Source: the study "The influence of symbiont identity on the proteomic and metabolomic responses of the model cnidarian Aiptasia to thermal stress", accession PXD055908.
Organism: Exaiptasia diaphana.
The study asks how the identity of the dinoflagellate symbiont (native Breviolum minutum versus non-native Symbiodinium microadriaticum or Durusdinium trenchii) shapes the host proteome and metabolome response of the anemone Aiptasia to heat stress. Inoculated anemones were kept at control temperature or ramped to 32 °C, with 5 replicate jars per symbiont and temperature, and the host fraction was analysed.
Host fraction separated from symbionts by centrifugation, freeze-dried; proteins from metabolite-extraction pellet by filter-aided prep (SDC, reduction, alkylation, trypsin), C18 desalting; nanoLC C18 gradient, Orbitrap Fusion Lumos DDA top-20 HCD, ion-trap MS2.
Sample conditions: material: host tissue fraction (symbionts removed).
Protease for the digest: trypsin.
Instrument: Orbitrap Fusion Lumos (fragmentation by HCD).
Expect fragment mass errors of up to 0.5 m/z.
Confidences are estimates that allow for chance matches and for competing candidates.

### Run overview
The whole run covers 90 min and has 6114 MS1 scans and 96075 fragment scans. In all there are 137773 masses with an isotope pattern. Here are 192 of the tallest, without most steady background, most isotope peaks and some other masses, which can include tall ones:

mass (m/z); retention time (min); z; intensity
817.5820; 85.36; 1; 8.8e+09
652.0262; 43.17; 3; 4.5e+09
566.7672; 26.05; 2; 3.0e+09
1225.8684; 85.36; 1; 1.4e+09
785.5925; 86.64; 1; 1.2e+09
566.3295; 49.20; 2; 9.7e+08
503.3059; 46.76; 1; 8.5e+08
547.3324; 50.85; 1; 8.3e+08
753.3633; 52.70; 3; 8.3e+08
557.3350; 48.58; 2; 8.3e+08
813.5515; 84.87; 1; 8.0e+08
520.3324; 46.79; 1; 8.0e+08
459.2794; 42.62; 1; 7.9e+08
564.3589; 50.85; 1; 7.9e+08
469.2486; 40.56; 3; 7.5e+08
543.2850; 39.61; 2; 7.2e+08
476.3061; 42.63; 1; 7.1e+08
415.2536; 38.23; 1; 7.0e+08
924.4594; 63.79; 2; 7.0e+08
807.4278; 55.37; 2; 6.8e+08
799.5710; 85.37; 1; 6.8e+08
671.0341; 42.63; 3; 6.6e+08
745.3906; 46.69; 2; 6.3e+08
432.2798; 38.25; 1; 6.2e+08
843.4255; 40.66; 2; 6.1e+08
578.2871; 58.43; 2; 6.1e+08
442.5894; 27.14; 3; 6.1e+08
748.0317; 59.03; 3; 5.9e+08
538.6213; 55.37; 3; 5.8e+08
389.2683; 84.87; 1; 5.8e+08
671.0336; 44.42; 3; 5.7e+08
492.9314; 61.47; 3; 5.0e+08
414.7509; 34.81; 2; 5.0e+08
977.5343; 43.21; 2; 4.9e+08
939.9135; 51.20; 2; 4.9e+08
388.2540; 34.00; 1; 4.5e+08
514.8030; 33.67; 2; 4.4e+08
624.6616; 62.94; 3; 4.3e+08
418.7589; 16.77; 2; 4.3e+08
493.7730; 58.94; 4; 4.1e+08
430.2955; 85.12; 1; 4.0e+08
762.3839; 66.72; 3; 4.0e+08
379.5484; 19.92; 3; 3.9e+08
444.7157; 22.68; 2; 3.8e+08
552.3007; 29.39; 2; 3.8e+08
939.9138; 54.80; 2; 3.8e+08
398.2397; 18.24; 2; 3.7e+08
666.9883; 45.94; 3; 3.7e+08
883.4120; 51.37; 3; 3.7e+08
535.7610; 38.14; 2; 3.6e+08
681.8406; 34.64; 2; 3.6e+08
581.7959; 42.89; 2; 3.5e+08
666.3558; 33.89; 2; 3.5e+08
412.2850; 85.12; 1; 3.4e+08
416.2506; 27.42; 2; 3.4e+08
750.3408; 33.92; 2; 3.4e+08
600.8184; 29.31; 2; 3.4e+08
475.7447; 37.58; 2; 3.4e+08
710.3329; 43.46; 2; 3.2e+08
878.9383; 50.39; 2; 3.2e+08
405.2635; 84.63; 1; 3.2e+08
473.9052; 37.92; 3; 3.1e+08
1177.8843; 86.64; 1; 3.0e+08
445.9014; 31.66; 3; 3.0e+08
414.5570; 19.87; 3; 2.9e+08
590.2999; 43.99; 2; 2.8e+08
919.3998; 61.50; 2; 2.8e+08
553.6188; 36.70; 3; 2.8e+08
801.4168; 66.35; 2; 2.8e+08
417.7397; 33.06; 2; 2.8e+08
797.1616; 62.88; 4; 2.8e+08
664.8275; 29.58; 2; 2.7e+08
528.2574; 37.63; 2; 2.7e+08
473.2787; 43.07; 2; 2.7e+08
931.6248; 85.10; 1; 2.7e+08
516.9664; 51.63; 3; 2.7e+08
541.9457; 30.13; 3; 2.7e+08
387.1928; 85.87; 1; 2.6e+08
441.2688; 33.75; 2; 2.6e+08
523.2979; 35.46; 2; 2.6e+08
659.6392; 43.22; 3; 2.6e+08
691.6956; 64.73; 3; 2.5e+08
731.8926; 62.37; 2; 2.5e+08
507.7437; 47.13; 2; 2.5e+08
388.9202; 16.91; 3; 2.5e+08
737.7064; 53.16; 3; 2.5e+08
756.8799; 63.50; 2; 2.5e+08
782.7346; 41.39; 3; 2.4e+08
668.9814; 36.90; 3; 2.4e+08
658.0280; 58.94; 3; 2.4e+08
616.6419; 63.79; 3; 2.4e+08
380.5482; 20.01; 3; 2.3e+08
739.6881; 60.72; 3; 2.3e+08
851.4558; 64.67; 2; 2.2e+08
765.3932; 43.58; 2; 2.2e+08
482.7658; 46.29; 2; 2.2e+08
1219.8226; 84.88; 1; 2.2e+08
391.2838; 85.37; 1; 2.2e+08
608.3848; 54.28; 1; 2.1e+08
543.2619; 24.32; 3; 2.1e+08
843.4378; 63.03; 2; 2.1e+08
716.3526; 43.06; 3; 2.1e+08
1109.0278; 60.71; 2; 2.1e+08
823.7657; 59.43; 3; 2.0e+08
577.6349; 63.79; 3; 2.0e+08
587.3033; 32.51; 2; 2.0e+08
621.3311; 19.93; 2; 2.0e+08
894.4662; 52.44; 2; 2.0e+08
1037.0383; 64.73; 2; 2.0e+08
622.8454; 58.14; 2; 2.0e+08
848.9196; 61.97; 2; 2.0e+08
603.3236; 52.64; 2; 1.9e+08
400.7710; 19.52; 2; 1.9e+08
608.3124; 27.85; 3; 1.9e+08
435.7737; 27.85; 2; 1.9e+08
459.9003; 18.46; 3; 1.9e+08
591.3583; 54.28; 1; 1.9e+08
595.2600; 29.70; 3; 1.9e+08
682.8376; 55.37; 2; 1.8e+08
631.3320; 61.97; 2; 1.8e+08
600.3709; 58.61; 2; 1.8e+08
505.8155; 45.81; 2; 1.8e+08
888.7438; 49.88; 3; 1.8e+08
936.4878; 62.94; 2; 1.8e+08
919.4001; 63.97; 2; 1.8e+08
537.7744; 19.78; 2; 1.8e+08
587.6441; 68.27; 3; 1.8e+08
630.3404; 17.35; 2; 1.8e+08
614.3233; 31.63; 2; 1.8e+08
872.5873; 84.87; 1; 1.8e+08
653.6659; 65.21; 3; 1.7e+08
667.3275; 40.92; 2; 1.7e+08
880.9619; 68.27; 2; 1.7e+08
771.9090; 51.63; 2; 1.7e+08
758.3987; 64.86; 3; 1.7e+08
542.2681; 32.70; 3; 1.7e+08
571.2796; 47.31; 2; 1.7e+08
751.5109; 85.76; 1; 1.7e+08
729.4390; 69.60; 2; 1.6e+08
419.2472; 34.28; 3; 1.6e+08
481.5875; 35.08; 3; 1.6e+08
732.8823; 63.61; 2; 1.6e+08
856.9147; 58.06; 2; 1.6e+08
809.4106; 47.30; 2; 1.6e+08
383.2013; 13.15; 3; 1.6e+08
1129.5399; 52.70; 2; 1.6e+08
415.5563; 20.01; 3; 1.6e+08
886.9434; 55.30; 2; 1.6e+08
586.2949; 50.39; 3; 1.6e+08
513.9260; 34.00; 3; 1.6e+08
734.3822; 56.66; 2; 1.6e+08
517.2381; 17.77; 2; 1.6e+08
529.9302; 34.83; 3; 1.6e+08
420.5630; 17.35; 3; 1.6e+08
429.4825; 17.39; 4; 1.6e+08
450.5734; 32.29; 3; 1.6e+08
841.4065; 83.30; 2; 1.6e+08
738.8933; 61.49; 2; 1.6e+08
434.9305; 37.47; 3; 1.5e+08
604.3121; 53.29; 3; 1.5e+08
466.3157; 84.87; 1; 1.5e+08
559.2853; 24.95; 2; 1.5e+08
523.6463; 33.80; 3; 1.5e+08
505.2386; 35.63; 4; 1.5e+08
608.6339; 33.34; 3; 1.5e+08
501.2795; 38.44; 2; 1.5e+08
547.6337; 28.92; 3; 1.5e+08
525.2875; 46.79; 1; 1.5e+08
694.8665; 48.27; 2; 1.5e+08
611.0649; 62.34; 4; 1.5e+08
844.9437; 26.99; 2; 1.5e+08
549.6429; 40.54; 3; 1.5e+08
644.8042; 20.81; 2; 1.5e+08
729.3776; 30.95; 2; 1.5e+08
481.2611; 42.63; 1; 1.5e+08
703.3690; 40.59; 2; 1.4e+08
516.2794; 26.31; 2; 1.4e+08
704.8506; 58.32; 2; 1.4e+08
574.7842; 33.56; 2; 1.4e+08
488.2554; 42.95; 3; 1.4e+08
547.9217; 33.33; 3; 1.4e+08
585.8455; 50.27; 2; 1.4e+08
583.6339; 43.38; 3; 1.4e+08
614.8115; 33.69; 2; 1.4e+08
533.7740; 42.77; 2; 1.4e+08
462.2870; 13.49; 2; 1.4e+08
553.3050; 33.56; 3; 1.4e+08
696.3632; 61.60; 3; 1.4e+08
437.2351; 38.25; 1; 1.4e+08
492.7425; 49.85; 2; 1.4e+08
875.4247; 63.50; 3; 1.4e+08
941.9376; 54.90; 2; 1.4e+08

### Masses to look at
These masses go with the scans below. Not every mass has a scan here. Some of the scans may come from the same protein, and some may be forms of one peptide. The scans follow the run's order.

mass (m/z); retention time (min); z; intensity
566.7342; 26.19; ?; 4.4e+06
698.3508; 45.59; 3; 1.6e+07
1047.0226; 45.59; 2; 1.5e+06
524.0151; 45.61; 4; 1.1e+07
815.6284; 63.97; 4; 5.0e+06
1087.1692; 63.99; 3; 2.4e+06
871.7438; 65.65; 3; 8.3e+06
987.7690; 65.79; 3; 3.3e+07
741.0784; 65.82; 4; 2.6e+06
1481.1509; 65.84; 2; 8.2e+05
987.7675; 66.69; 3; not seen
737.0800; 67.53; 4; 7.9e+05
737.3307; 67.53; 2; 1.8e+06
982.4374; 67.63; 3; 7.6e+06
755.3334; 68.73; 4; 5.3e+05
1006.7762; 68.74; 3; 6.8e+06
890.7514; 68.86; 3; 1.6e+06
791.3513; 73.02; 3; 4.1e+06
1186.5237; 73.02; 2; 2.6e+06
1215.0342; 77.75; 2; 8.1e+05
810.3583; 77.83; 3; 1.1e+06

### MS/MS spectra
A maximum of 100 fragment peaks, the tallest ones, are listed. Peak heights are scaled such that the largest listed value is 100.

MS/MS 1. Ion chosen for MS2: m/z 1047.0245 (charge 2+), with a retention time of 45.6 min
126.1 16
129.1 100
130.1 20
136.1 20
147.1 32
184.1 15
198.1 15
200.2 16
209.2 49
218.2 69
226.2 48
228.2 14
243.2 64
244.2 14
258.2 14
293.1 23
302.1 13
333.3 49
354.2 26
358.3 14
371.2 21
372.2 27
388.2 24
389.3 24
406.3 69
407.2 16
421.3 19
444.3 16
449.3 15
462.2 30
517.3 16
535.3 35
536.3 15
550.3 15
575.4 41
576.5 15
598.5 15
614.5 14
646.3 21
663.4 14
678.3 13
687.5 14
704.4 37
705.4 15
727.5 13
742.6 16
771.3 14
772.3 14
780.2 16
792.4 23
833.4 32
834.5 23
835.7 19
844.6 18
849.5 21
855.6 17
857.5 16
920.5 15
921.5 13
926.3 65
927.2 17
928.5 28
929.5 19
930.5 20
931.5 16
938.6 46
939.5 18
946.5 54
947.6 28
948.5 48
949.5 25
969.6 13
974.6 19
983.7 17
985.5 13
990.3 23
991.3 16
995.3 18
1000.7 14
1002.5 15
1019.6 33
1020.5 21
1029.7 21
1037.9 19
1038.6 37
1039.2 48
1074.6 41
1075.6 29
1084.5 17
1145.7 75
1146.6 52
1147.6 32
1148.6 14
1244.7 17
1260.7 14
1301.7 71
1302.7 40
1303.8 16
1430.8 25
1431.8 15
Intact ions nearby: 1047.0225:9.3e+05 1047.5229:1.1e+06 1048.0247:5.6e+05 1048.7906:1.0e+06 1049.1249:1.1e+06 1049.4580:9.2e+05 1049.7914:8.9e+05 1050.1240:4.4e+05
Annotated peaks: 129.1 -> y1-H2O, 136.1 -> immonium Y, 147.1 -> y1, 200.2 -> y2-H2O, 218.2 -> y2, 226.2 -> b2-NH3, 243.2 -> b2, 333.3 -> y3, 388.2 -> b3-H2O, 406.3 -> b3, 407.2 -> b3 isotope, 444.3 -> y4-H2O, 462.2 -> y4, 517.3 -> b4-H2O, 535.3 -> b4, 536.3 -> b4 isotope, 575.4 -> y5, 576.5 -> y5 isotope, 646.3 -> b5-NH3, 663.4 -> b5, 704.4 -> y6, 705.4 -> y6 isotope, 780.2 -> y14++, 792.4 -> b6, 833.4 -> y7, 844.6 -> y15++, 849.5 -> b7, 920.5 -> a8, 926.3 -> y16++, 928.5 -> y8-H2O, 930.5 -> b8-H2O, 938.6 -> b16++, 946.5 -> y8, 947.6 -> y8 isotope, 948.5 -> b8, 949.5 -> b8 isotope, 990.3 -> y17++, 1002.5 -> b9-NH3, 1019.6 -> b9, 1020.5 -> b9 isotope, 1074.6 -> y9, 1075.6 -> y9 isotope, 1145.7 -> y10, 1146.6 -> y10 isotope, 1244.7 -> y11, 1260.7 -> b11, 1301.7 -> y12, 1302.7 -> y12 isotope, 1430.8 -> y13, 1431.8 -> y13 isotope
Call: NKYEQEGVAKLEELEDAK
Posterior probability: 99%

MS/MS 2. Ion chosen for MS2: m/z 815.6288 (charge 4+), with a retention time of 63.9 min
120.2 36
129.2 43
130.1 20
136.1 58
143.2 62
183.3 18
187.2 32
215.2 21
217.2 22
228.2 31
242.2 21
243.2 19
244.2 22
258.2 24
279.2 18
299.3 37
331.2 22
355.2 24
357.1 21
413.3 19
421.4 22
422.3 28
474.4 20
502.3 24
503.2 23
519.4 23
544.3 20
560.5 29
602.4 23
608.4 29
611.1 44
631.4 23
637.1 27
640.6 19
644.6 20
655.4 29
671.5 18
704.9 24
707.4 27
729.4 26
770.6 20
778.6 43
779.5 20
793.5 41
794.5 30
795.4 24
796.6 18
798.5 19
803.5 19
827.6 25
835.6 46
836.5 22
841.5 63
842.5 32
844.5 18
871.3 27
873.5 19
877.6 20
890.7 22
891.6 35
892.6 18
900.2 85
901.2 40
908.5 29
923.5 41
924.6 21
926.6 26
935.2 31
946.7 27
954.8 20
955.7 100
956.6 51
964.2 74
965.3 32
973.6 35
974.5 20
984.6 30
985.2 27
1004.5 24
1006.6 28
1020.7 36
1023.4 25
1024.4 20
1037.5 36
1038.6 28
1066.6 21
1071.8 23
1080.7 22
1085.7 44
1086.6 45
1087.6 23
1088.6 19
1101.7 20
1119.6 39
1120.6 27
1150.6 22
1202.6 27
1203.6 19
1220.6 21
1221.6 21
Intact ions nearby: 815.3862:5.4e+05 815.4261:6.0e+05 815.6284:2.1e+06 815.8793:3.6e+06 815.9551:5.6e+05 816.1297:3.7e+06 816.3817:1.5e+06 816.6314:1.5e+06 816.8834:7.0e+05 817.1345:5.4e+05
Annotated peaks: 120.2 -> immonium F, 129.2 -> y1-H2O, 136.1 -> immonium Y, 299.3 -> b2, 413.3 -> b3, 421.4 -> b7++, 422.3 -> y3, 560.5 -> b9++, 608.4 -> y5, 611.1 -> b10++, 640.6 -> y11++, 655.4 -> b5, 704.9 -> y12++, 778.6 -> y13++, 793.5 -> y7, 835.6 -> y14++, 841.5 -> b7, 842.5 -> b7 isotope, 900.2 -> y15++, 908.5 -> y8, 926.6 -> b15++, 964.2 -> y16++, 1004.5 -> b8, 1020.7 -> y17++, 1037.5 -> y9, 1038.6 -> y9 isotope, 1119.6 -> b9, 1120.6 -> b9 isotope, 1150.6 -> y10, 1220.6 -> b10
Call: LK[Carbamidomethyl]NLEADYDTLQENFEELEDGKADM[Oxidation]QK
Posterior probability: 15%
Lower-ranked matches: [Carbamidomethyl]-LKNLEADYDTLQENFEELEDGKADM[Oxidation]QK (10%); LKNLE[Carbamidomethyl]ADYDTLQENFEELEDGKADM[Oxidation]QK (10%); another sequence or form (65%)
Same sequence; the site is what is uncertain.

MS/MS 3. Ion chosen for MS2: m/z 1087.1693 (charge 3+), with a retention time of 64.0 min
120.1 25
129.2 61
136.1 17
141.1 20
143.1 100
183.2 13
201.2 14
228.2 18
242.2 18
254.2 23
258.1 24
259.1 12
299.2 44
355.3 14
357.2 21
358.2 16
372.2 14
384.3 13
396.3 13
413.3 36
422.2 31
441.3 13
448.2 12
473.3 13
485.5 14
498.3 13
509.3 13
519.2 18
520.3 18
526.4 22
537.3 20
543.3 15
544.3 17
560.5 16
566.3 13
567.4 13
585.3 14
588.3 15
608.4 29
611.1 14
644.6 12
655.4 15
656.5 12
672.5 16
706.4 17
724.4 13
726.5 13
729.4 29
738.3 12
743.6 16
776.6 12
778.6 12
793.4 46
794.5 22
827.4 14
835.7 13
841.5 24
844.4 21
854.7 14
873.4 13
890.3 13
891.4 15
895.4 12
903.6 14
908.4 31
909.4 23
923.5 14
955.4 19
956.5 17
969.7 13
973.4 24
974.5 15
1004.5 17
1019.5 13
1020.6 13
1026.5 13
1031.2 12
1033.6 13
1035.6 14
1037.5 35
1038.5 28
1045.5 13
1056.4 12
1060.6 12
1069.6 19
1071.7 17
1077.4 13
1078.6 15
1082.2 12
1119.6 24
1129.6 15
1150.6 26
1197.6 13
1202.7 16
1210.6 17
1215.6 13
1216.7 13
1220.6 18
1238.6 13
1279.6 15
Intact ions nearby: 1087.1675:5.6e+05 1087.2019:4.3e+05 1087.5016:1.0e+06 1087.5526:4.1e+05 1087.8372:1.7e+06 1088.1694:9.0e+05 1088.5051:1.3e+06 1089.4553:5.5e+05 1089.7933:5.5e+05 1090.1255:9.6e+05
Annotated peaks: 120.1 -> immonium F, 129.2 -> y1-H2O, 136.1 -> immonium Y, 143.1 -> a1, 299.2 -> b2, 396.3 -> b3-NH3, 413.3 -> b3, 422.2 -> y3, 509.3 -> b4-NH3, 526.4 -> b4, 537.3 -> y4, 560.5 -> b9++, 608.4 -> y5, 611.1 -> b10++, 655.4 -> b5, 726.5 -> b6, 778.6 -> y13++, 793.4 -> y7, 794.5 -> y7 isotope, 835.7 -> y14++, 841.5 -> b7, 908.4 -> y8, 909.4 -> y8 isotope, 1004.5 -> b8, 1020.6 -> y17++ or y9-NH3, 1037.5 -> y9, 1038.5 -> y9 isotope, 1119.6 -> b9 or y19-H2O++, 1150.6 -> y10, 1220.6 -> b10, 1279.6 -> y11
Call: [Carbamidomethyl]-LKNLEADYDTLQENFEELEDGKADM[Oxidation]QK
Posterior probability: 75%
Lower-ranked matches: another sequence or form (25%)

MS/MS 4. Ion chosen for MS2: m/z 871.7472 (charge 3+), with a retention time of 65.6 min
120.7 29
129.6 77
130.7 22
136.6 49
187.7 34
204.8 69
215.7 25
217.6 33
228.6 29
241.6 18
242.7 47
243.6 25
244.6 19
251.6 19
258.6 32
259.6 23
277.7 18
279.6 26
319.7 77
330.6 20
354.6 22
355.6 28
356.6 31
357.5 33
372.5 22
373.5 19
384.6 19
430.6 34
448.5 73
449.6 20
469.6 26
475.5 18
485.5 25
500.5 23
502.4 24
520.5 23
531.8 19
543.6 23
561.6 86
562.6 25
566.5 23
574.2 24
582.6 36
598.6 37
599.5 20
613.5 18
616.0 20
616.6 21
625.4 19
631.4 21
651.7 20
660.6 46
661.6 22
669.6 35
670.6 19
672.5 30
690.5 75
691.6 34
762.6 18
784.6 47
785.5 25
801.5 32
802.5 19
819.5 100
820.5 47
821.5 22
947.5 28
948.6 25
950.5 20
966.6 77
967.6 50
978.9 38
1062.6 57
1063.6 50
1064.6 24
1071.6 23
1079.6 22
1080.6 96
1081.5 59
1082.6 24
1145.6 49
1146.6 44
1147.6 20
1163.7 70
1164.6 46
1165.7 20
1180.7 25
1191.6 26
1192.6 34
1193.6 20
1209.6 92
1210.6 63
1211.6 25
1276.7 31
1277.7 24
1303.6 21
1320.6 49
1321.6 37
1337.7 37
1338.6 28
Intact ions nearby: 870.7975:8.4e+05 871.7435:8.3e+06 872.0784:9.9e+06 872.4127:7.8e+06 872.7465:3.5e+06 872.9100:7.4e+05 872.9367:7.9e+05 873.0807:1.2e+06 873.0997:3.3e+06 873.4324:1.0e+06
Annotated peaks: 448.5 -> y4, 449.6 -> y4 isotope, 469.6 -> b4, 561.6 -> y5, 562.6 -> y5 isotope, 582.6 -> b10++, 598.6 -> b5, 669.6 -> y11++ or b6, 690.5 -> y6, 691.6 -> y6 isotope, 784.6 -> b7, 785.5 -> b7 isotope, 819.5 -> y7, 820.5 -> y7 isotope, 947.5 -> b8, 966.6 -> y8, 967.6 -> y8 isotope, 1062.6 -> b9, 1080.6 -> y9, 1081.5 -> y9 isotope, 1163.7 -> b10, 1164.6 -> b10 isotope, 1191.6 -> y10-H2O, 1209.6 -> y10, 1210.6 -> y10 isotope, 1276.7 -> b11, 1277.7 -> b11 isotope, 1337.7 -> y11, 1338.6 -> y11 isotope
Call: LKNLEADYDTLQENFEELEDGK
Posterior probability: 99%

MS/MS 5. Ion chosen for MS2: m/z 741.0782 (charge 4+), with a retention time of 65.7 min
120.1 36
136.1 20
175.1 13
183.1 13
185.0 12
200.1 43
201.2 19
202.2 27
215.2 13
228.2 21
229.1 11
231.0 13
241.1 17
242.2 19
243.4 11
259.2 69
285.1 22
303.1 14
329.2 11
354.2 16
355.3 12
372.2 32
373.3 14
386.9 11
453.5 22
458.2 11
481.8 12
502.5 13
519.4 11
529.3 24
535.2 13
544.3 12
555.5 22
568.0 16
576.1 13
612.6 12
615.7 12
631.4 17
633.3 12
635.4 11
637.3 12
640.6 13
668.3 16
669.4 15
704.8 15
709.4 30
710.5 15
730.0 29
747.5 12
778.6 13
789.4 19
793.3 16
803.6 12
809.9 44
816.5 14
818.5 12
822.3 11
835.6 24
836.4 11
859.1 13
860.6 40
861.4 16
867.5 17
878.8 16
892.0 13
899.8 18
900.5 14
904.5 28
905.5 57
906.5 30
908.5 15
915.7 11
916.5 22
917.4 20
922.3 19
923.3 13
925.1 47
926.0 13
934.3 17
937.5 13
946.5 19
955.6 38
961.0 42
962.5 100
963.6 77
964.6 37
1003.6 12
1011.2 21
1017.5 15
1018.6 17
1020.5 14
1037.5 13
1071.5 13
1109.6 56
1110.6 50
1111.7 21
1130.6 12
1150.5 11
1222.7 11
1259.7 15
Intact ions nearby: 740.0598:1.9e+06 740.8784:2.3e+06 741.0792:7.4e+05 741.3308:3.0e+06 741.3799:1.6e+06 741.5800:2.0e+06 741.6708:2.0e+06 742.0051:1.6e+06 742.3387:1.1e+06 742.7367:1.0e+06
Annotated peaks: 120.1 -> immonium F, 136.1 -> immonium Y, 200.1 -> a2, 228.2 -> b2, 329.2 -> a3, 704.8 -> y12++, 778.6 -> y13++, 793.3 -> y7, 835.6 -> y14++, 908.5 -> y8, 922.3 -> b8, 923.3 -> b8 isotope, 1017.5 -> b9-H2O, 1020.5 -> y17++ or y9-NH3, 1037.5 -> y9, 1150.5 -> y10
Call: NLEADYDTLQENFEELEDGKADM[Oxidation]QK
Posterior probability: 99%

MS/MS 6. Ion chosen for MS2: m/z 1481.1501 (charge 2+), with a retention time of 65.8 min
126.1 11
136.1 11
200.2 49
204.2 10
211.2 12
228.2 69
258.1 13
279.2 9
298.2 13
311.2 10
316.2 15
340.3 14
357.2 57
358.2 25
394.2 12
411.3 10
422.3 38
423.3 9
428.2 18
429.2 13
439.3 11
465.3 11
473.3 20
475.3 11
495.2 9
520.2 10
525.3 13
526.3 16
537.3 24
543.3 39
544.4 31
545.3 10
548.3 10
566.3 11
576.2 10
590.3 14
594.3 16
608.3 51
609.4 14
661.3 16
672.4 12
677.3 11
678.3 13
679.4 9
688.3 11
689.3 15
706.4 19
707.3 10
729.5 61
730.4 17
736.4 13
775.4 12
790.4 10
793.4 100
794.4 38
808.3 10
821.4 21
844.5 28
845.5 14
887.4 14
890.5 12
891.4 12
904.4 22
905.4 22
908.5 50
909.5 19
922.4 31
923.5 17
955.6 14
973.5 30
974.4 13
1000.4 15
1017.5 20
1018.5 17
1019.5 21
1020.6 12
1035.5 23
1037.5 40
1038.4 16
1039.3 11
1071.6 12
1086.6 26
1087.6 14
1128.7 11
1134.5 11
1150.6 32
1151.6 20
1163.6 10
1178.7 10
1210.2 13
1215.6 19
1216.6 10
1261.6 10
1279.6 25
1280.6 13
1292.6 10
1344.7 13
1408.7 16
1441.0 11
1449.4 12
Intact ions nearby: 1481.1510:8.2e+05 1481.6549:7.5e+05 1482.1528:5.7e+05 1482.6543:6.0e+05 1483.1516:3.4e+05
Same neutral mass as scan 5, in a different charge state and at about the same time. Shared peaks include that scan's b2, b8, y7, y8, y9 and y10.
Annotated peaks: 136.1 -> immonium Y, 200.2 -> a2, 211.2 -> b2-NH3, 228.2 -> b2, 340.3 -> b3-NH3, 357.2 -> b3, 411.3 -> b4-NH3, 422.3 -> y3, 423.3 -> y3 isotope, 428.2 -> b4, 520.2 -> y4-NH3, 525.3 -> b5-H2O, 526.3 -> b5-NH3, 537.3 -> y4, 543.3 -> b5, 590.3 -> y5-H2O, 608.3 -> y5, 609.4 -> y5 isotope, 678.3 -> a6, 688.3 -> b6-H2O, 689.3 -> b6-NH3, 706.4 -> b6, 707.3 -> b6 isotope, 736.4 -> y6, 775.4 -> y7-H2O, 793.4 -> y7, 794.4 -> y7 isotope, 821.4 -> b7, 890.5 -> y8-H2O, 904.4 -> b8-H2O, 908.5 -> y8, 909.5 -> y8 isotope, 922.4 -> b8, 923.5 -> b8 isotope, 1017.5 -> b9-H2O, 1019.5 -> y9-H2O, 1020.6 -> y9-H2O isotope, 1035.5 -> b9, 1037.5 -> y9, 1038.4 -> y9 isotope, 1128.7 -> y19++, 1150.6 -> y10, 1151.6 -> y10 isotope, 1163.6 -> b10, 1210.2 -> y20++, 1279.6 -> y11, 1280.6 -> y11 isotope, 1292.6 -> b11, 1408.7 -> y12
Call: NLEADYDTLQENFEELEDGKADM[Oxidation]QK
Posterior probability: 99%

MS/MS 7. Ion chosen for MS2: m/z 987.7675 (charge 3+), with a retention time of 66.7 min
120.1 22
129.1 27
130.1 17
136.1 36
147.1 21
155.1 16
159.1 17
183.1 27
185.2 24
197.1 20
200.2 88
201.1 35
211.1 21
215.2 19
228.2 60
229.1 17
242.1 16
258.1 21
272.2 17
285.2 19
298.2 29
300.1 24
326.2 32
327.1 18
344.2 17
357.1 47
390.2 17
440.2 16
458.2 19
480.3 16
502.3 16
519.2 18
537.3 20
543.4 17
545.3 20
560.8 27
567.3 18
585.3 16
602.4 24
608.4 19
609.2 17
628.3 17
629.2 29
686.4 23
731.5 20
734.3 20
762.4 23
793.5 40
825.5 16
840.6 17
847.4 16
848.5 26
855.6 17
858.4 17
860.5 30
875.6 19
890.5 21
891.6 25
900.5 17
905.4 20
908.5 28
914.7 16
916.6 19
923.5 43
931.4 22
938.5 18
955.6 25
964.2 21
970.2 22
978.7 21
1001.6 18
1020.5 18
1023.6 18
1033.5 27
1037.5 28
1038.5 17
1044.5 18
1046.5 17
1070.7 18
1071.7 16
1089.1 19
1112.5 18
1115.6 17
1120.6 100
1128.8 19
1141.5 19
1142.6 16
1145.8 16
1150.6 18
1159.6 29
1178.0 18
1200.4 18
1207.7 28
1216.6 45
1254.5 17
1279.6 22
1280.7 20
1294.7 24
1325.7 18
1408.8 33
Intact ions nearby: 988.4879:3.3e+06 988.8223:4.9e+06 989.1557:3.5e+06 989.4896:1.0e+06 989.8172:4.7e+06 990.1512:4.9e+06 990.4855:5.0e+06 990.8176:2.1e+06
The same neutral mass as scan 5, at another charge. The peaks in common include scan 5's b2, y7, y8, y9 and y10.
Annotated peaks: 120.1 -> immonium F, 136.1 -> immonium Y, 147.1 -> y1, 200.2 -> a2, 228.2 -> b2, 357.1 -> b3, 537.3 -> y4, 543.4 -> b5, 608.4 -> y5, 793.5 -> y7, 890.5 -> y8-H2O, 905.4 -> b8-NH3, 908.5 -> y8, 964.2 -> y16++, 1020.5 -> y17++ or y9-NH3, 1037.5 -> y9, 1038.5 -> y9 isotope, 1128.8 -> y19++, 1150.6 -> y10, 1279.6 -> y11, 1280.7 -> y11 isotope, 1408.8 -> y12
Call: NLEADYDTLQENFEELEDGKADM[Oxidation]QK
Posterior probability: 99%

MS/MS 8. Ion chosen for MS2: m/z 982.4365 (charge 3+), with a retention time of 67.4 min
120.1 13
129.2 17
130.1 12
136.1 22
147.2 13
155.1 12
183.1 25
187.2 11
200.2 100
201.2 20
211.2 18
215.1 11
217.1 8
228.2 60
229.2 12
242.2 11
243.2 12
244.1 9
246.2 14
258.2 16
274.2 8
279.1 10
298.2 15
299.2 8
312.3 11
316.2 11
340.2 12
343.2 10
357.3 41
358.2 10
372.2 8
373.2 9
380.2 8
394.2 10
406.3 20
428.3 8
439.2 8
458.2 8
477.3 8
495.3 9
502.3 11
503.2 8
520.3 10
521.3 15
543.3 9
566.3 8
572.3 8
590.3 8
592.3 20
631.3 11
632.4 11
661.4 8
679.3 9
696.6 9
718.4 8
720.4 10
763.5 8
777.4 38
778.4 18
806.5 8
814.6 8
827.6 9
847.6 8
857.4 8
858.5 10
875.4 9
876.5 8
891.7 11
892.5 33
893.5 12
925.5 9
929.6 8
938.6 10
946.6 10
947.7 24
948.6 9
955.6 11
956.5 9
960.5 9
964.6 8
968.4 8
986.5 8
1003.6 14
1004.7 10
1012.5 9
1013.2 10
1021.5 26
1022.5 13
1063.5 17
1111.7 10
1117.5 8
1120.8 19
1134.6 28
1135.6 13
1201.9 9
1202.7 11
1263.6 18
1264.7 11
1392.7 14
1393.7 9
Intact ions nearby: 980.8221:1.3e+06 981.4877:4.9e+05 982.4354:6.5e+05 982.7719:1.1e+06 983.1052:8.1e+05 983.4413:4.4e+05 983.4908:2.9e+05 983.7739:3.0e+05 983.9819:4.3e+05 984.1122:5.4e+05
Relative to scan 7, the neutral mass is about 15.99 Da lighter. Shared peaks include that scan's b2, b3, b5 and y1. Shifted by that mass: that scan's y4 to 521.3, y5 to 592.3, y7 to 777.4, y8 to 892.5, y9 to 1021.5.
Annotated peaks: 120.1 -> immonium F, 136.1 -> immonium Y, 147.2 -> y1, 200.2 -> a2, 211.2 -> b2-NH3, 228.2 -> b2, 258.2 -> y2-NH3, 340.2 -> b3-NH3, 357.3 -> b3, 358.2 -> b3 isotope, 406.3 -> y3, 428.3 -> b4, 521.3 -> y4, 543.3 -> b5, 592.3 -> y5, 720.4 -> y6, 777.4 -> y7, 778.4 -> y7 isotope, 827.6 -> y14++, 875.4 -> y8-NH3, 892.5 -> y8, 893.5 -> y8 isotope, 1003.6 -> y17-H2O++ or y9-H2O, 1012.5 -> y17++, 1021.5 -> y9, 1022.5 -> y9 isotope, 1120.8 -> y19++, 1134.6 -> y10, 1135.6 -> y10 isotope, 1263.6 -> y11, 1264.7 -> y11 isotope, 1392.7 -> y12, 1393.7 -> y12 isotope
Call: NLEADYDTLQENFEELEDGKADMQK
Posterior probability: 99%

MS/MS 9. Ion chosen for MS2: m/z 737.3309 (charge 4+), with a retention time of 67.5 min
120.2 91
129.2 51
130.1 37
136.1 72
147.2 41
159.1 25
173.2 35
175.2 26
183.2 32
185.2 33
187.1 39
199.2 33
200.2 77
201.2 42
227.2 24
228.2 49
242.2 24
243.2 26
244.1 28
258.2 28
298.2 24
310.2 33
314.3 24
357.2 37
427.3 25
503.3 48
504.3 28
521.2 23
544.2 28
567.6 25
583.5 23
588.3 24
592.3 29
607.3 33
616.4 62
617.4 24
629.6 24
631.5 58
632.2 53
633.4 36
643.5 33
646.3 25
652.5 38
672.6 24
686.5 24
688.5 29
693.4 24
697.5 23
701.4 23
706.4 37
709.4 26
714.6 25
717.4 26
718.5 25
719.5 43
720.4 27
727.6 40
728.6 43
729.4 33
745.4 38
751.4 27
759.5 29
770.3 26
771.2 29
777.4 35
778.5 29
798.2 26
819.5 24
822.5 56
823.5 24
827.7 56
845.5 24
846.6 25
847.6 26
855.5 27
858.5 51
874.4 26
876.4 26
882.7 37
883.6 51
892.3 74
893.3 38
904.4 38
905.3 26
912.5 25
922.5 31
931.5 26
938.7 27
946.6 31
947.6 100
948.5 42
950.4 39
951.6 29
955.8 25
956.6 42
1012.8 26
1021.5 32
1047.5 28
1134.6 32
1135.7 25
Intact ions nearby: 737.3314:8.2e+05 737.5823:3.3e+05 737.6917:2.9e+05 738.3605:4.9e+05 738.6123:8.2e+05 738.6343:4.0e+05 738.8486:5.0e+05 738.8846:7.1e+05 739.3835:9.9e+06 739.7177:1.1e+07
Annotated peaks: 120.2 -> immonium F, 136.1 -> immonium Y, 147.2 -> y1, 200.2 -> a2, 228.2 -> b2, 258.2 -> y2-NH3, 357.2 -> b3, 521.2 -> y4, 592.3 -> y5, 706.4 -> b6, 759.5 -> y7-H2O, 770.3 -> y13++, 777.4 -> y7, 827.7 -> y14++, 874.4 -> y8-H2O, 892.3 -> y8 or y15++, 922.5 -> b8, 1012.8 -> y17++, 1021.5 -> y9, 1134.6 -> y10, 1135.7 -> y10 isotope
Call: NLEADYDTLQENFEELEDGKADMQK as its M+1 isotope
Posterior probability: 98%

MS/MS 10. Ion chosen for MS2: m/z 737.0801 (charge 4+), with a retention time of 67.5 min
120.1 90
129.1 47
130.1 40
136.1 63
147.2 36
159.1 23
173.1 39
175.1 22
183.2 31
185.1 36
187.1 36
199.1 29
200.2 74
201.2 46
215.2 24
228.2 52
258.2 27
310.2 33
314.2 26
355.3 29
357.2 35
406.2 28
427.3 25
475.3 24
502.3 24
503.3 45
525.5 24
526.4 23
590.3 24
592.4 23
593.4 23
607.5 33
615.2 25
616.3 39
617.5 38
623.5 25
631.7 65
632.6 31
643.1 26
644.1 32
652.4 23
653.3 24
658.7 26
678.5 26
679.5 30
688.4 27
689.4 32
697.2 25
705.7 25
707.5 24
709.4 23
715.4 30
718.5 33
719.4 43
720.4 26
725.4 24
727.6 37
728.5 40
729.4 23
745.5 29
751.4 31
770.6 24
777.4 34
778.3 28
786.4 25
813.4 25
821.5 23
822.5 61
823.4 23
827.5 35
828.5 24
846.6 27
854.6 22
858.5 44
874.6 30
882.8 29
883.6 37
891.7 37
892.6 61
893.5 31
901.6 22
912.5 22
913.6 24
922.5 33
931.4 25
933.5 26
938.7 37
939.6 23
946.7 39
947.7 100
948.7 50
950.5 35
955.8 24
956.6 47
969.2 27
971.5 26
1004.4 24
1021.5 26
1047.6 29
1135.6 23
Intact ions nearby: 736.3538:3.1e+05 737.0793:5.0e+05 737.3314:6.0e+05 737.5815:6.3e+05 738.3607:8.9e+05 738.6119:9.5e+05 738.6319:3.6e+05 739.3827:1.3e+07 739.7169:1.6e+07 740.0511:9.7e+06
Same neutral mass as scan 8, in a different charge state and at about the same time. Recurring here: that scan's b3, y1, y3, y5, y7, y8, y9 and y14++.
Annotated peaks: 120.1 -> immonium F, 129.1 -> y1-H2O, 136.1 -> immonium Y, 147.2 -> y1, 200.2 -> a2, 228.2 -> b2, 258.2 -> y2-NH3, 357.2 -> b3, 406.2 -> y3, 592.4 -> y5, 697.2 -> y12++, 770.6 -> y13++, 777.4 -> y7, 821.5 -> b7, 827.5 -> y14++, 891.7 -> y15++, 892.6 -> y8, 893.5 -> y8 isotope, 922.5 -> b8, 955.8 -> y16++, 1021.5 -> y9
Call: NLEADYDTLQENFEELEDGKADMQK
Posterior probability: 99%

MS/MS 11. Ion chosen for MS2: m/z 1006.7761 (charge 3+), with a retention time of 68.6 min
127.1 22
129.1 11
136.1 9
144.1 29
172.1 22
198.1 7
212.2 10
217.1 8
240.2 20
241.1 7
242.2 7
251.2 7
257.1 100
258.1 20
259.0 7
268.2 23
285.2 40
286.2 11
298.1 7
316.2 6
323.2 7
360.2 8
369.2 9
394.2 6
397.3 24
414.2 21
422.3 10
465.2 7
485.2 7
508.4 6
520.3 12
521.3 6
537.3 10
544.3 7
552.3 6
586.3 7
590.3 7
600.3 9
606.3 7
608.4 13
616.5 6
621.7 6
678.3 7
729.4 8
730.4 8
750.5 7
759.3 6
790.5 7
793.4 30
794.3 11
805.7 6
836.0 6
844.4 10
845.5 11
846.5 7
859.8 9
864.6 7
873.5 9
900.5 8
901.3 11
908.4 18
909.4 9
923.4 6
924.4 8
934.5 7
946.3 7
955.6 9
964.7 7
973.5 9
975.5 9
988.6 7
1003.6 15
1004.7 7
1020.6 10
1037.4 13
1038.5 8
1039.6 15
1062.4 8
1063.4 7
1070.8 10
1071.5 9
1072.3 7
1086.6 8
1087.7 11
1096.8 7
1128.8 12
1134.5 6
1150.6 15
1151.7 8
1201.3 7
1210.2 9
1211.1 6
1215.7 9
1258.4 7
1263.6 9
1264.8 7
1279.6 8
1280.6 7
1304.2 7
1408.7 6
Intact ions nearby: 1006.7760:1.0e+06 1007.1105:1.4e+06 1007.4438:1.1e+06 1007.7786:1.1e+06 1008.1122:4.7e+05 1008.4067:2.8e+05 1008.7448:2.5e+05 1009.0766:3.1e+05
Compared with scan 6, the neutral mass is about 57.02 Da heavier. Recurring here: scan 6's y7, y8, y9, y10, y11, y12, y19++ and y20++. Shifted by that mass: that scan's b2 to 285.2, b3 to 414.2, b4 to 485.2, b5 to 600.3.
Annotated peaks: 129.1 -> y1-H2O, 136.1 -> immonium Y, 144.1 -> a1, 172.1 -> b1, 257.1 -> a2 or y2-H2O, 268.2 -> b2-NH3, 285.2 -> b2, 397.3 -> y7++ or b3-NH3, 414.2 -> b3, 422.3 -> y3, 485.2 -> b4, 520.3 -> y4-NH3, 537.3 -> y4, 590.3 -> y5-H2O, 600.3 -> b5, 608.4 -> y5, 793.4 -> y7, 794.3 -> y7 isotope, 845.5 -> y21+++, 908.4 -> y8, 909.4 -> y8 isotope, 1020.6 -> y17++, 1037.4 -> y9, 1038.5 -> y9 isotope, 1128.8 -> y19++, 1150.6 -> y10, 1151.7 -> y10 isotope, 1210.2 -> y20++, 1279.6 -> y11, 1280.6 -> y11 isotope, 1408.7 -> y12
Call: [Carbamidomethyl]-NLEADYDTLQENFEELEDGKADM[Oxidation]QK
Posterior probability: 90%

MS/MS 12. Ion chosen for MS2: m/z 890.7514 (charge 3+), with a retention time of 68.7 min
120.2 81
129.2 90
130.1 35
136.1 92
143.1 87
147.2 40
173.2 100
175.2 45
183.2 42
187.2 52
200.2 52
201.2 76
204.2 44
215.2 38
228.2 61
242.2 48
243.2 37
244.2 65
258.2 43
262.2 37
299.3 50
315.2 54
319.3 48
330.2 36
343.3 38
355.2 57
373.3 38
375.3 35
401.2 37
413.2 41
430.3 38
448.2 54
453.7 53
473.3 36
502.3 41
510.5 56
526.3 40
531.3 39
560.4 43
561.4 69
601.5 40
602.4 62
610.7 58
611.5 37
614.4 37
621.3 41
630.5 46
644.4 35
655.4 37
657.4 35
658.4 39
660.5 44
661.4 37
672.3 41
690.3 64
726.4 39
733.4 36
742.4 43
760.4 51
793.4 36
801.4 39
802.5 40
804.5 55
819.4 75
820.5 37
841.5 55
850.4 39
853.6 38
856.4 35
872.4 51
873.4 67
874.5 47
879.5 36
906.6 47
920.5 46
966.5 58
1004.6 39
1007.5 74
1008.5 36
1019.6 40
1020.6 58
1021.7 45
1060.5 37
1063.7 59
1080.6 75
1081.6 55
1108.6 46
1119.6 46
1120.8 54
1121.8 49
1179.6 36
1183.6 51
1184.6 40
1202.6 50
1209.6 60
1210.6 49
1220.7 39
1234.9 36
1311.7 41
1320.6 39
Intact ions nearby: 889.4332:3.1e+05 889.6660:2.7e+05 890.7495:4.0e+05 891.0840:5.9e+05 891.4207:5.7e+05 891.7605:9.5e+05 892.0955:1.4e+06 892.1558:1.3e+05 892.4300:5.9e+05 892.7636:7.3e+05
Compared with scan 4, the neutral mass is about 57.01 Da heavier. The peaks in common include scan 4's y4, y5, y6, y7, y8, y9 and y10. Shifted by that mass: scan 4's b4 to 526.3, b5 to 655.4, b7 to 841.5, b8 to 1004.6, b9 to 1119.6.
Annotated peaks: 120.2 -> immonium F, 136.1 -> immonium Y, 143.1 -> a1, 147.2 -> y1, 204.2 -> y2, 299.3 -> b2, 319.3 -> y3, 413.2 -> b3, 448.2 -> y4, 526.3 -> b4, 561.4 -> y5, 655.4 -> b5, 690.3 -> y6, 726.4 -> b6, 819.4 -> y7, 820.5 -> y7 isotope, 841.5 -> b7, 966.5 -> y8, 1004.6 -> b8, 1080.6 -> y9, 1081.6 -> y9 isotope, 1119.6 -> b9, 1209.6 -> y10, 1210.6 -> y10 isotope, 1220.7 -> b10
Call: [Carbamidomethyl]-LKNLEADYDTLQENFEELEDGK
Posterior probability: 70%
Lower-ranked matches: another sequence or form (30%)

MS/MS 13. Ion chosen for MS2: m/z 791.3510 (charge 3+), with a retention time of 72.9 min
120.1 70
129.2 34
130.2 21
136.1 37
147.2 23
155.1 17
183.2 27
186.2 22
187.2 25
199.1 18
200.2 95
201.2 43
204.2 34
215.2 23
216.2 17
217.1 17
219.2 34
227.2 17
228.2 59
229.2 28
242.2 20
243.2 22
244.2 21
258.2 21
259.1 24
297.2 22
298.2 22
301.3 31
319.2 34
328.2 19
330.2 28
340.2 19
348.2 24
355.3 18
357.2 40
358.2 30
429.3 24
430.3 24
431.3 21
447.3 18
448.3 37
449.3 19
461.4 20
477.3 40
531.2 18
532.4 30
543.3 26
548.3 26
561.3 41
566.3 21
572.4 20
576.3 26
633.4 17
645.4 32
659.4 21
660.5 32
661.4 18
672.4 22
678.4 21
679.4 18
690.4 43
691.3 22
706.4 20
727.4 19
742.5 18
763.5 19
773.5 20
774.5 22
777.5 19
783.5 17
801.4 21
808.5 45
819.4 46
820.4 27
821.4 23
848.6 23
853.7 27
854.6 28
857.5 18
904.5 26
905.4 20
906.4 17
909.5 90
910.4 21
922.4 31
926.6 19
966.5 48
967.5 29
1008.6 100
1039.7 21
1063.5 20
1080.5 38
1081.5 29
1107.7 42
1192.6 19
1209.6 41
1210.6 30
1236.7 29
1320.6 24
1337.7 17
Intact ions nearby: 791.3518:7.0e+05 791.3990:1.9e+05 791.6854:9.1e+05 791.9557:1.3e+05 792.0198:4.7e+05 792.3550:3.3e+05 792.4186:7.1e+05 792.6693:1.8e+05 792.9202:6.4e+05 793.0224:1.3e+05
Against scan 4, the neutral mass is about 241.19 Da lighter. Shared peaks include scan 4's y4, y5, y6, y7, y8, y9, y10 and y11. Moved by the same mass: that scan's b4 to 228.2 (b2 here), b5 to 357.2 (b3 here), b7 to 543.3 (b5 here), b8 to 706.4 (b6 here), b10 to 922.4 (b8 here).
Annotated peaks: 120.1 -> immonium F, 129.2 -> y1-H2O, 136.1 -> immonium Y, 147.2 -> y1, 186.2 -> y2-H2O, 187.2 -> y2-NH3, 200.2 -> a2, 204.2 -> y2, 228.2 -> b2, 319.2 -> y3, 340.2 -> b3-NH3, 357.2 -> b3, 448.3 -> y4, 543.3 -> b5, 561.3 -> y5, 672.4 -> y6-H2O, 690.4 -> y6, 691.3 -> y6 isotope, 706.4 -> b6, 777.5 -> b13++, 801.4 -> y7-H2O, 819.4 -> y7, 820.4 -> y7 isotope, 904.5 -> b8-H2O, 922.4 -> b8, 966.5 -> y8, 967.5 -> y8 isotope, 1008.6 -> y17++, 1063.5 -> y9-NH3, 1080.5 -> y9, 1081.5 -> y9 isotope, 1209.6 -> y10, 1210.6 -> y10 isotope, 1320.6 -> y11-NH3, 1337.7 -> y11
Call: NLEADYDTLQENFEELEDGK
Posterior probability: 99%

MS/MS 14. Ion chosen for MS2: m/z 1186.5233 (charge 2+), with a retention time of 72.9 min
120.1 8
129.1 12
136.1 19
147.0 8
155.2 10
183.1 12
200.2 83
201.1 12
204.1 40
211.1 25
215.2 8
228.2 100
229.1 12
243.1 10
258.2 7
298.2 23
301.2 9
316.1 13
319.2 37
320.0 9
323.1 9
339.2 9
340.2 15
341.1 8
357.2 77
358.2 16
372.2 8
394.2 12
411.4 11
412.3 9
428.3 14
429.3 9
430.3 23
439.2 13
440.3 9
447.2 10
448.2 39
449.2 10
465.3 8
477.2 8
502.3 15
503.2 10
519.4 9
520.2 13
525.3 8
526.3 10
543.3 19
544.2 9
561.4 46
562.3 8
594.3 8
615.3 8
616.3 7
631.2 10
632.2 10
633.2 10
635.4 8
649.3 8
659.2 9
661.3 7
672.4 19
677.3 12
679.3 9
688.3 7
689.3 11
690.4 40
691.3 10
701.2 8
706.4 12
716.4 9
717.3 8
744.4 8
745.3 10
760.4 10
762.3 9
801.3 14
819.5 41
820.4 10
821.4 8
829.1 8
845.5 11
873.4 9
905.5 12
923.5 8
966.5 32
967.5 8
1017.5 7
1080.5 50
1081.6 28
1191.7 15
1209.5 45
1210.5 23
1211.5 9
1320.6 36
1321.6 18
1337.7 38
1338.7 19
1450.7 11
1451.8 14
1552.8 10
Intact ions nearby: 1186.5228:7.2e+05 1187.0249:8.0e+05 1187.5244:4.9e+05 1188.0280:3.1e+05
The same neutral mass as scan 13, at another charge and at about the same time. The peaks in common include scan 13's y4, y5, y6, y7, y8, y9, y10 and y11.
Annotated peaks: 120.1 -> immonium F, 129.1 -> y1-H2O, 136.1 -> immonium Y, 147.0 -> y1, 200.2 -> a2, 204.1 -> y2, 211.1 -> b2-NH3, 228.2 -> b2, 301.2 -> y3-H2O, 319.2 -> y3, 339.2 -> b3-H2O, 340.2 -> b3-NH3, 357.2 -> b3, 358.2 -> b3 isotope, 428.3 -> b4, 430.3 -> y4-H2O, 448.2 -> y4, 449.2 -> y4 isotope, 525.3 -> b5-H2O, 526.3 -> b5-NH3, 543.3 -> b5, 544.2 -> b5 isotope, 561.4 -> y5, 562.3 -> y5 isotope, 688.3 -> b6-H2O, 689.3 -> b6-NH3, 690.4 -> y6, 691.3 -> y6 isotope, 706.4 -> b6, 819.5 -> y7, 820.4 -> y7 isotope, 905.5 -> b8-NH3, 966.5 -> y8, 967.5 -> y8 isotope, 1017.5 -> b9-H2O, 1080.5 -> y9, 1081.6 -> y9 isotope, 1209.5 -> y10, 1210.5 -> y10 isotope, 1320.6 -> y11-NH3, 1321.6 -> y11-NH3 isotope, 1337.7 -> y11, 1338.7 -> y11 isotope, 1450.7 -> y12
Call: NLEADYDTLQENFEELEDGK
Posterior probability: 99%

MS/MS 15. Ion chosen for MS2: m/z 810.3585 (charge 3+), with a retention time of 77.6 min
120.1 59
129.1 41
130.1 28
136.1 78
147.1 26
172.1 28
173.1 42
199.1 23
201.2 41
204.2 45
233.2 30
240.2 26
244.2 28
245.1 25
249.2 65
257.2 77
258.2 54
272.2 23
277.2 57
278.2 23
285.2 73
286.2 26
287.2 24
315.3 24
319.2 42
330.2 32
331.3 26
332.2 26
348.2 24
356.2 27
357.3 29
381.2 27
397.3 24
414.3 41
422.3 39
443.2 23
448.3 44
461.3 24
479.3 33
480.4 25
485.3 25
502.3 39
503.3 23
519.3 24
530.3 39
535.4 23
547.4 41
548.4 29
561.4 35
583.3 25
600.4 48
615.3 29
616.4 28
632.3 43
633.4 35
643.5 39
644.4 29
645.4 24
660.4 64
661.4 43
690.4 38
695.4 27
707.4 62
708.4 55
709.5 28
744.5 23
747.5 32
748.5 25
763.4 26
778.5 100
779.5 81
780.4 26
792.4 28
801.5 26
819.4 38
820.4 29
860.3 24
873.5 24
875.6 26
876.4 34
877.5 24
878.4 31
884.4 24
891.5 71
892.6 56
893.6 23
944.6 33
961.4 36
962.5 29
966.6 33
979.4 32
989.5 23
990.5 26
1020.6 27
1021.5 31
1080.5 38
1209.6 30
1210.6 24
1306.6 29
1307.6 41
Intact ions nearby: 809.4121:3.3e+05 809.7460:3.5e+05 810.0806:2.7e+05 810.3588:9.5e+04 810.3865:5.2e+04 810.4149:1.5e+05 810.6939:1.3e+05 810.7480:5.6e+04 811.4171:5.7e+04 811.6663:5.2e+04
Against scan 14, this peptide measures about 57.02 Da heavier. Shared peaks include scan 14's y3, y4, y5, y6, y7, y8, y9 and y10. Shifted by that mass: scan 14's b2 to 285.2, b3 to 414.3, b4 to 485.3, b5 to 600.4, b6 to 763.4.
Annotated peaks: 120.1 -> immonium F, 129.1 -> y1-H2O, 136.1 -> immonium Y, 147.1 -> y1, 172.1 -> b1, 204.2 -> y2, 257.2 -> a2, 285.2 -> b2, 319.2 -> y3, 397.3 -> b3-NH3, 414.3 -> b3, 448.3 -> y4, 485.3 -> b4, 561.4 -> y5, 583.3 -> b5-NH3, 600.4 -> b5, 690.4 -> y6, 763.4 -> b6, 819.4 -> y7, 860.3 -> b7-H2O, 878.4 -> b7, 961.4 -> b8-H2O, 966.6 -> y8, 979.4 -> b8, 1080.5 -> y9, 1209.6 -> y10, 1210.6 -> y10 isotope
Call: [Carbamidomethyl]-NLEADYDTLQENFEELEDGK
Posterior probability: 85%
Lower-ranked matches: another sequence or form (15%)

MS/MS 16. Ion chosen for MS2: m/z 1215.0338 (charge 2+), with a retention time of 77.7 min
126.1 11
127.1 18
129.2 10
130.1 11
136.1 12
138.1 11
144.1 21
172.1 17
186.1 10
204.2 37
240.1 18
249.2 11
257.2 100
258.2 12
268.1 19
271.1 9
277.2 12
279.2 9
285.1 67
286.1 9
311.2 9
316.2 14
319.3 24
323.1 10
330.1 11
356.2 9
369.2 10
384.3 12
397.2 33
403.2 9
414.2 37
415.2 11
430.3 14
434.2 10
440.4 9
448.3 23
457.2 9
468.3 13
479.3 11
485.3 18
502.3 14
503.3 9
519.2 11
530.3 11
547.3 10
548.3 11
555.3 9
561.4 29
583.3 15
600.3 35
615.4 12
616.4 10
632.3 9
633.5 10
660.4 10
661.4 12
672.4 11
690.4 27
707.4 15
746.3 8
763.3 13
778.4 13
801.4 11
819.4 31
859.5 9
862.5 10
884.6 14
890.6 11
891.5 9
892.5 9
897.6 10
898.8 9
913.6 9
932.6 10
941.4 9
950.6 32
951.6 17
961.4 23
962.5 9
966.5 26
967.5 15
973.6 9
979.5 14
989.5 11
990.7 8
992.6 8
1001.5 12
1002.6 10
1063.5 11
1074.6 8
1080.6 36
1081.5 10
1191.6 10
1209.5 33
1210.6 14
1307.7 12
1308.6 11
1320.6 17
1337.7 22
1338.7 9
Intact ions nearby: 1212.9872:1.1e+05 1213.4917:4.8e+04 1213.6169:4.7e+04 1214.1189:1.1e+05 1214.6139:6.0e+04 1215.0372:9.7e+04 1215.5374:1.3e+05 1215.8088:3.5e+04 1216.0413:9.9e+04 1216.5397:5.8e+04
Same neutral mass as scan 15, at another charge and at about the same time. Shared peaks include that scan's y3, y4, y5, y6, y7, y8, y9 and y10.
Annotated peaks: 129.2 -> y1-H2O, 130.1 -> y1-NH3, 136.1 -> immonium Y, 144.1 -> a1, 172.1 -> b1, 204.2 -> y2, 257.2 -> a2, 268.1 -> b2-NH3, 285.1 -> b2, 319.3 -> y3, 397.2 -> b3-NH3, 414.2 -> b3, 415.2 -> b3 isotope, 448.3 -> y4, 457.2 -> a4, 468.3 -> b4-NH3, 485.3 -> b4, 561.4 -> y5, 583.3 -> b5-NH3, 600.3 -> b5, 672.4 -> y6-H2O, 690.4 -> y6, 746.3 -> b6-NH3, 763.3 -> b6, 819.4 -> y7, 961.4 -> b8-H2O, 966.5 -> y8, 967.5 -> y8 isotope, 979.5 -> b8, 1063.5 -> y9-NH3, 1074.6 -> b9-H2O, 1080.6 -> y9, 1081.5 -> y9 isotope, 1191.6 -> y10-H2O, 1209.5 -> y10, 1210.6 -> y10 isotope, 1320.6 -> y11-NH3, 1337.7 -> y11, 1338.7 -> y11 isotope
Call: [Carbamidomethyl]-NLEADYDTLQENFEELEDGK
Posterior probability: 85%
Lower-ranked matches: another sequence or form (15%)

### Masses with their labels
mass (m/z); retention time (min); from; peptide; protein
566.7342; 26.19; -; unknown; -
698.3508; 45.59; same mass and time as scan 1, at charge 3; NKYEQEGVAKLEELEDAK; Myosin heavy chain (A0A913XA98)
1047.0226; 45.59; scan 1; NKYEQEGVAKLEELEDAK; Myosin heavy chain (A0A913XA98)
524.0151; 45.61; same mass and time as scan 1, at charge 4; NKYEQEGVAKLEELEDAK; Myosin heavy chain (A0A913XA98)
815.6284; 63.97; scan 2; LK[Carbamidomethyl]NLEADYDTLQENFEELEDGKADM[Oxidation]QK (only a guess); Myosin heavy chain (A0A913XA98), if the peptide is right
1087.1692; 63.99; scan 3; [Carbamidomethyl]-LKNLEADYDTLQENFEELEDGKADM[Oxidation]QK (uncertain); Myosin heavy chain (A0A913XA98), if the peptide is right
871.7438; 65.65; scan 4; LKNLEADYDTLQENFEELEDGK; Myosin heavy chain (A0A913XA98)
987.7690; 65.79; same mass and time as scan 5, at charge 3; NLEADYDTLQENFEELEDGKADM[Oxidation]QK; Myosin heavy chain (A0A913XA98)
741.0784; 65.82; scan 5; NLEADYDTLQENFEELEDGKADM[Oxidation]QK; Myosin heavy chain (A0A913XA98)
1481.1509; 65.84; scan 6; NLEADYDTLQENFEELEDGKADM[Oxidation]QK; Myosin heavy chain (A0A913XA98)
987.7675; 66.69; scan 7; NLEADYDTLQENFEELEDGKADM[Oxidation]QK; Myosin heavy chain (A0A913XA98)
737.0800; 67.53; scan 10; NLEADYDTLQENFEELEDGKADMQK; Myosin heavy chain (A0A913XA98)
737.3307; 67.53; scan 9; NLEADYDTLQENFEELEDGKADMQK as its M+1 isotope; Myosin heavy chain (A0A913XA98)
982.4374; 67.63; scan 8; NLEADYDTLQENFEELEDGKADMQK; Myosin heavy chain (A0A913XA98)
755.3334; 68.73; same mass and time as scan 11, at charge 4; [Carbamidomethyl]-NLEADYDTLQENFEELEDGKADM[Oxidation]QK; Myosin heavy chain (A0A913XA98)
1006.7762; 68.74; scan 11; [Carbamidomethyl]-NLEADYDTLQENFEELEDGKADM[Oxidation]QK; Myosin heavy chain (A0A913XA98)
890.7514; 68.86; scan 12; [Carbamidomethyl]-LKNLEADYDTLQENFEELEDGK (uncertain); Myosin heavy chain (A0A913XA98), if the peptide is right
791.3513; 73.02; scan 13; NLEADYDTLQENFEELEDGK; Myosin heavy chain (A0A913XA98)
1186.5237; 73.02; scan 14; NLEADYDTLQENFEELEDGK; Myosin heavy chain (A0A913XA98)
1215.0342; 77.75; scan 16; [Carbamidomethyl]-NLEADYDTLQENFEELEDGK; Myosin heavy chain (A0A913XA98)
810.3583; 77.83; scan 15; [Carbamidomethyl]-NLEADYDTLQENFEELEDGK; Myosin heavy chain (A0A913XA98)

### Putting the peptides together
- Scans 1, 4, 5, 6, 7, 8, 9, 10, 11, 13, 14, 15 and 16: 4 peptides of Myosin heavy chain (A0A913XA98). These scans cover residues 1319-1345 and 1359-1376 of its 1944 residues. Scans 2, 3 and 12 may belong here too.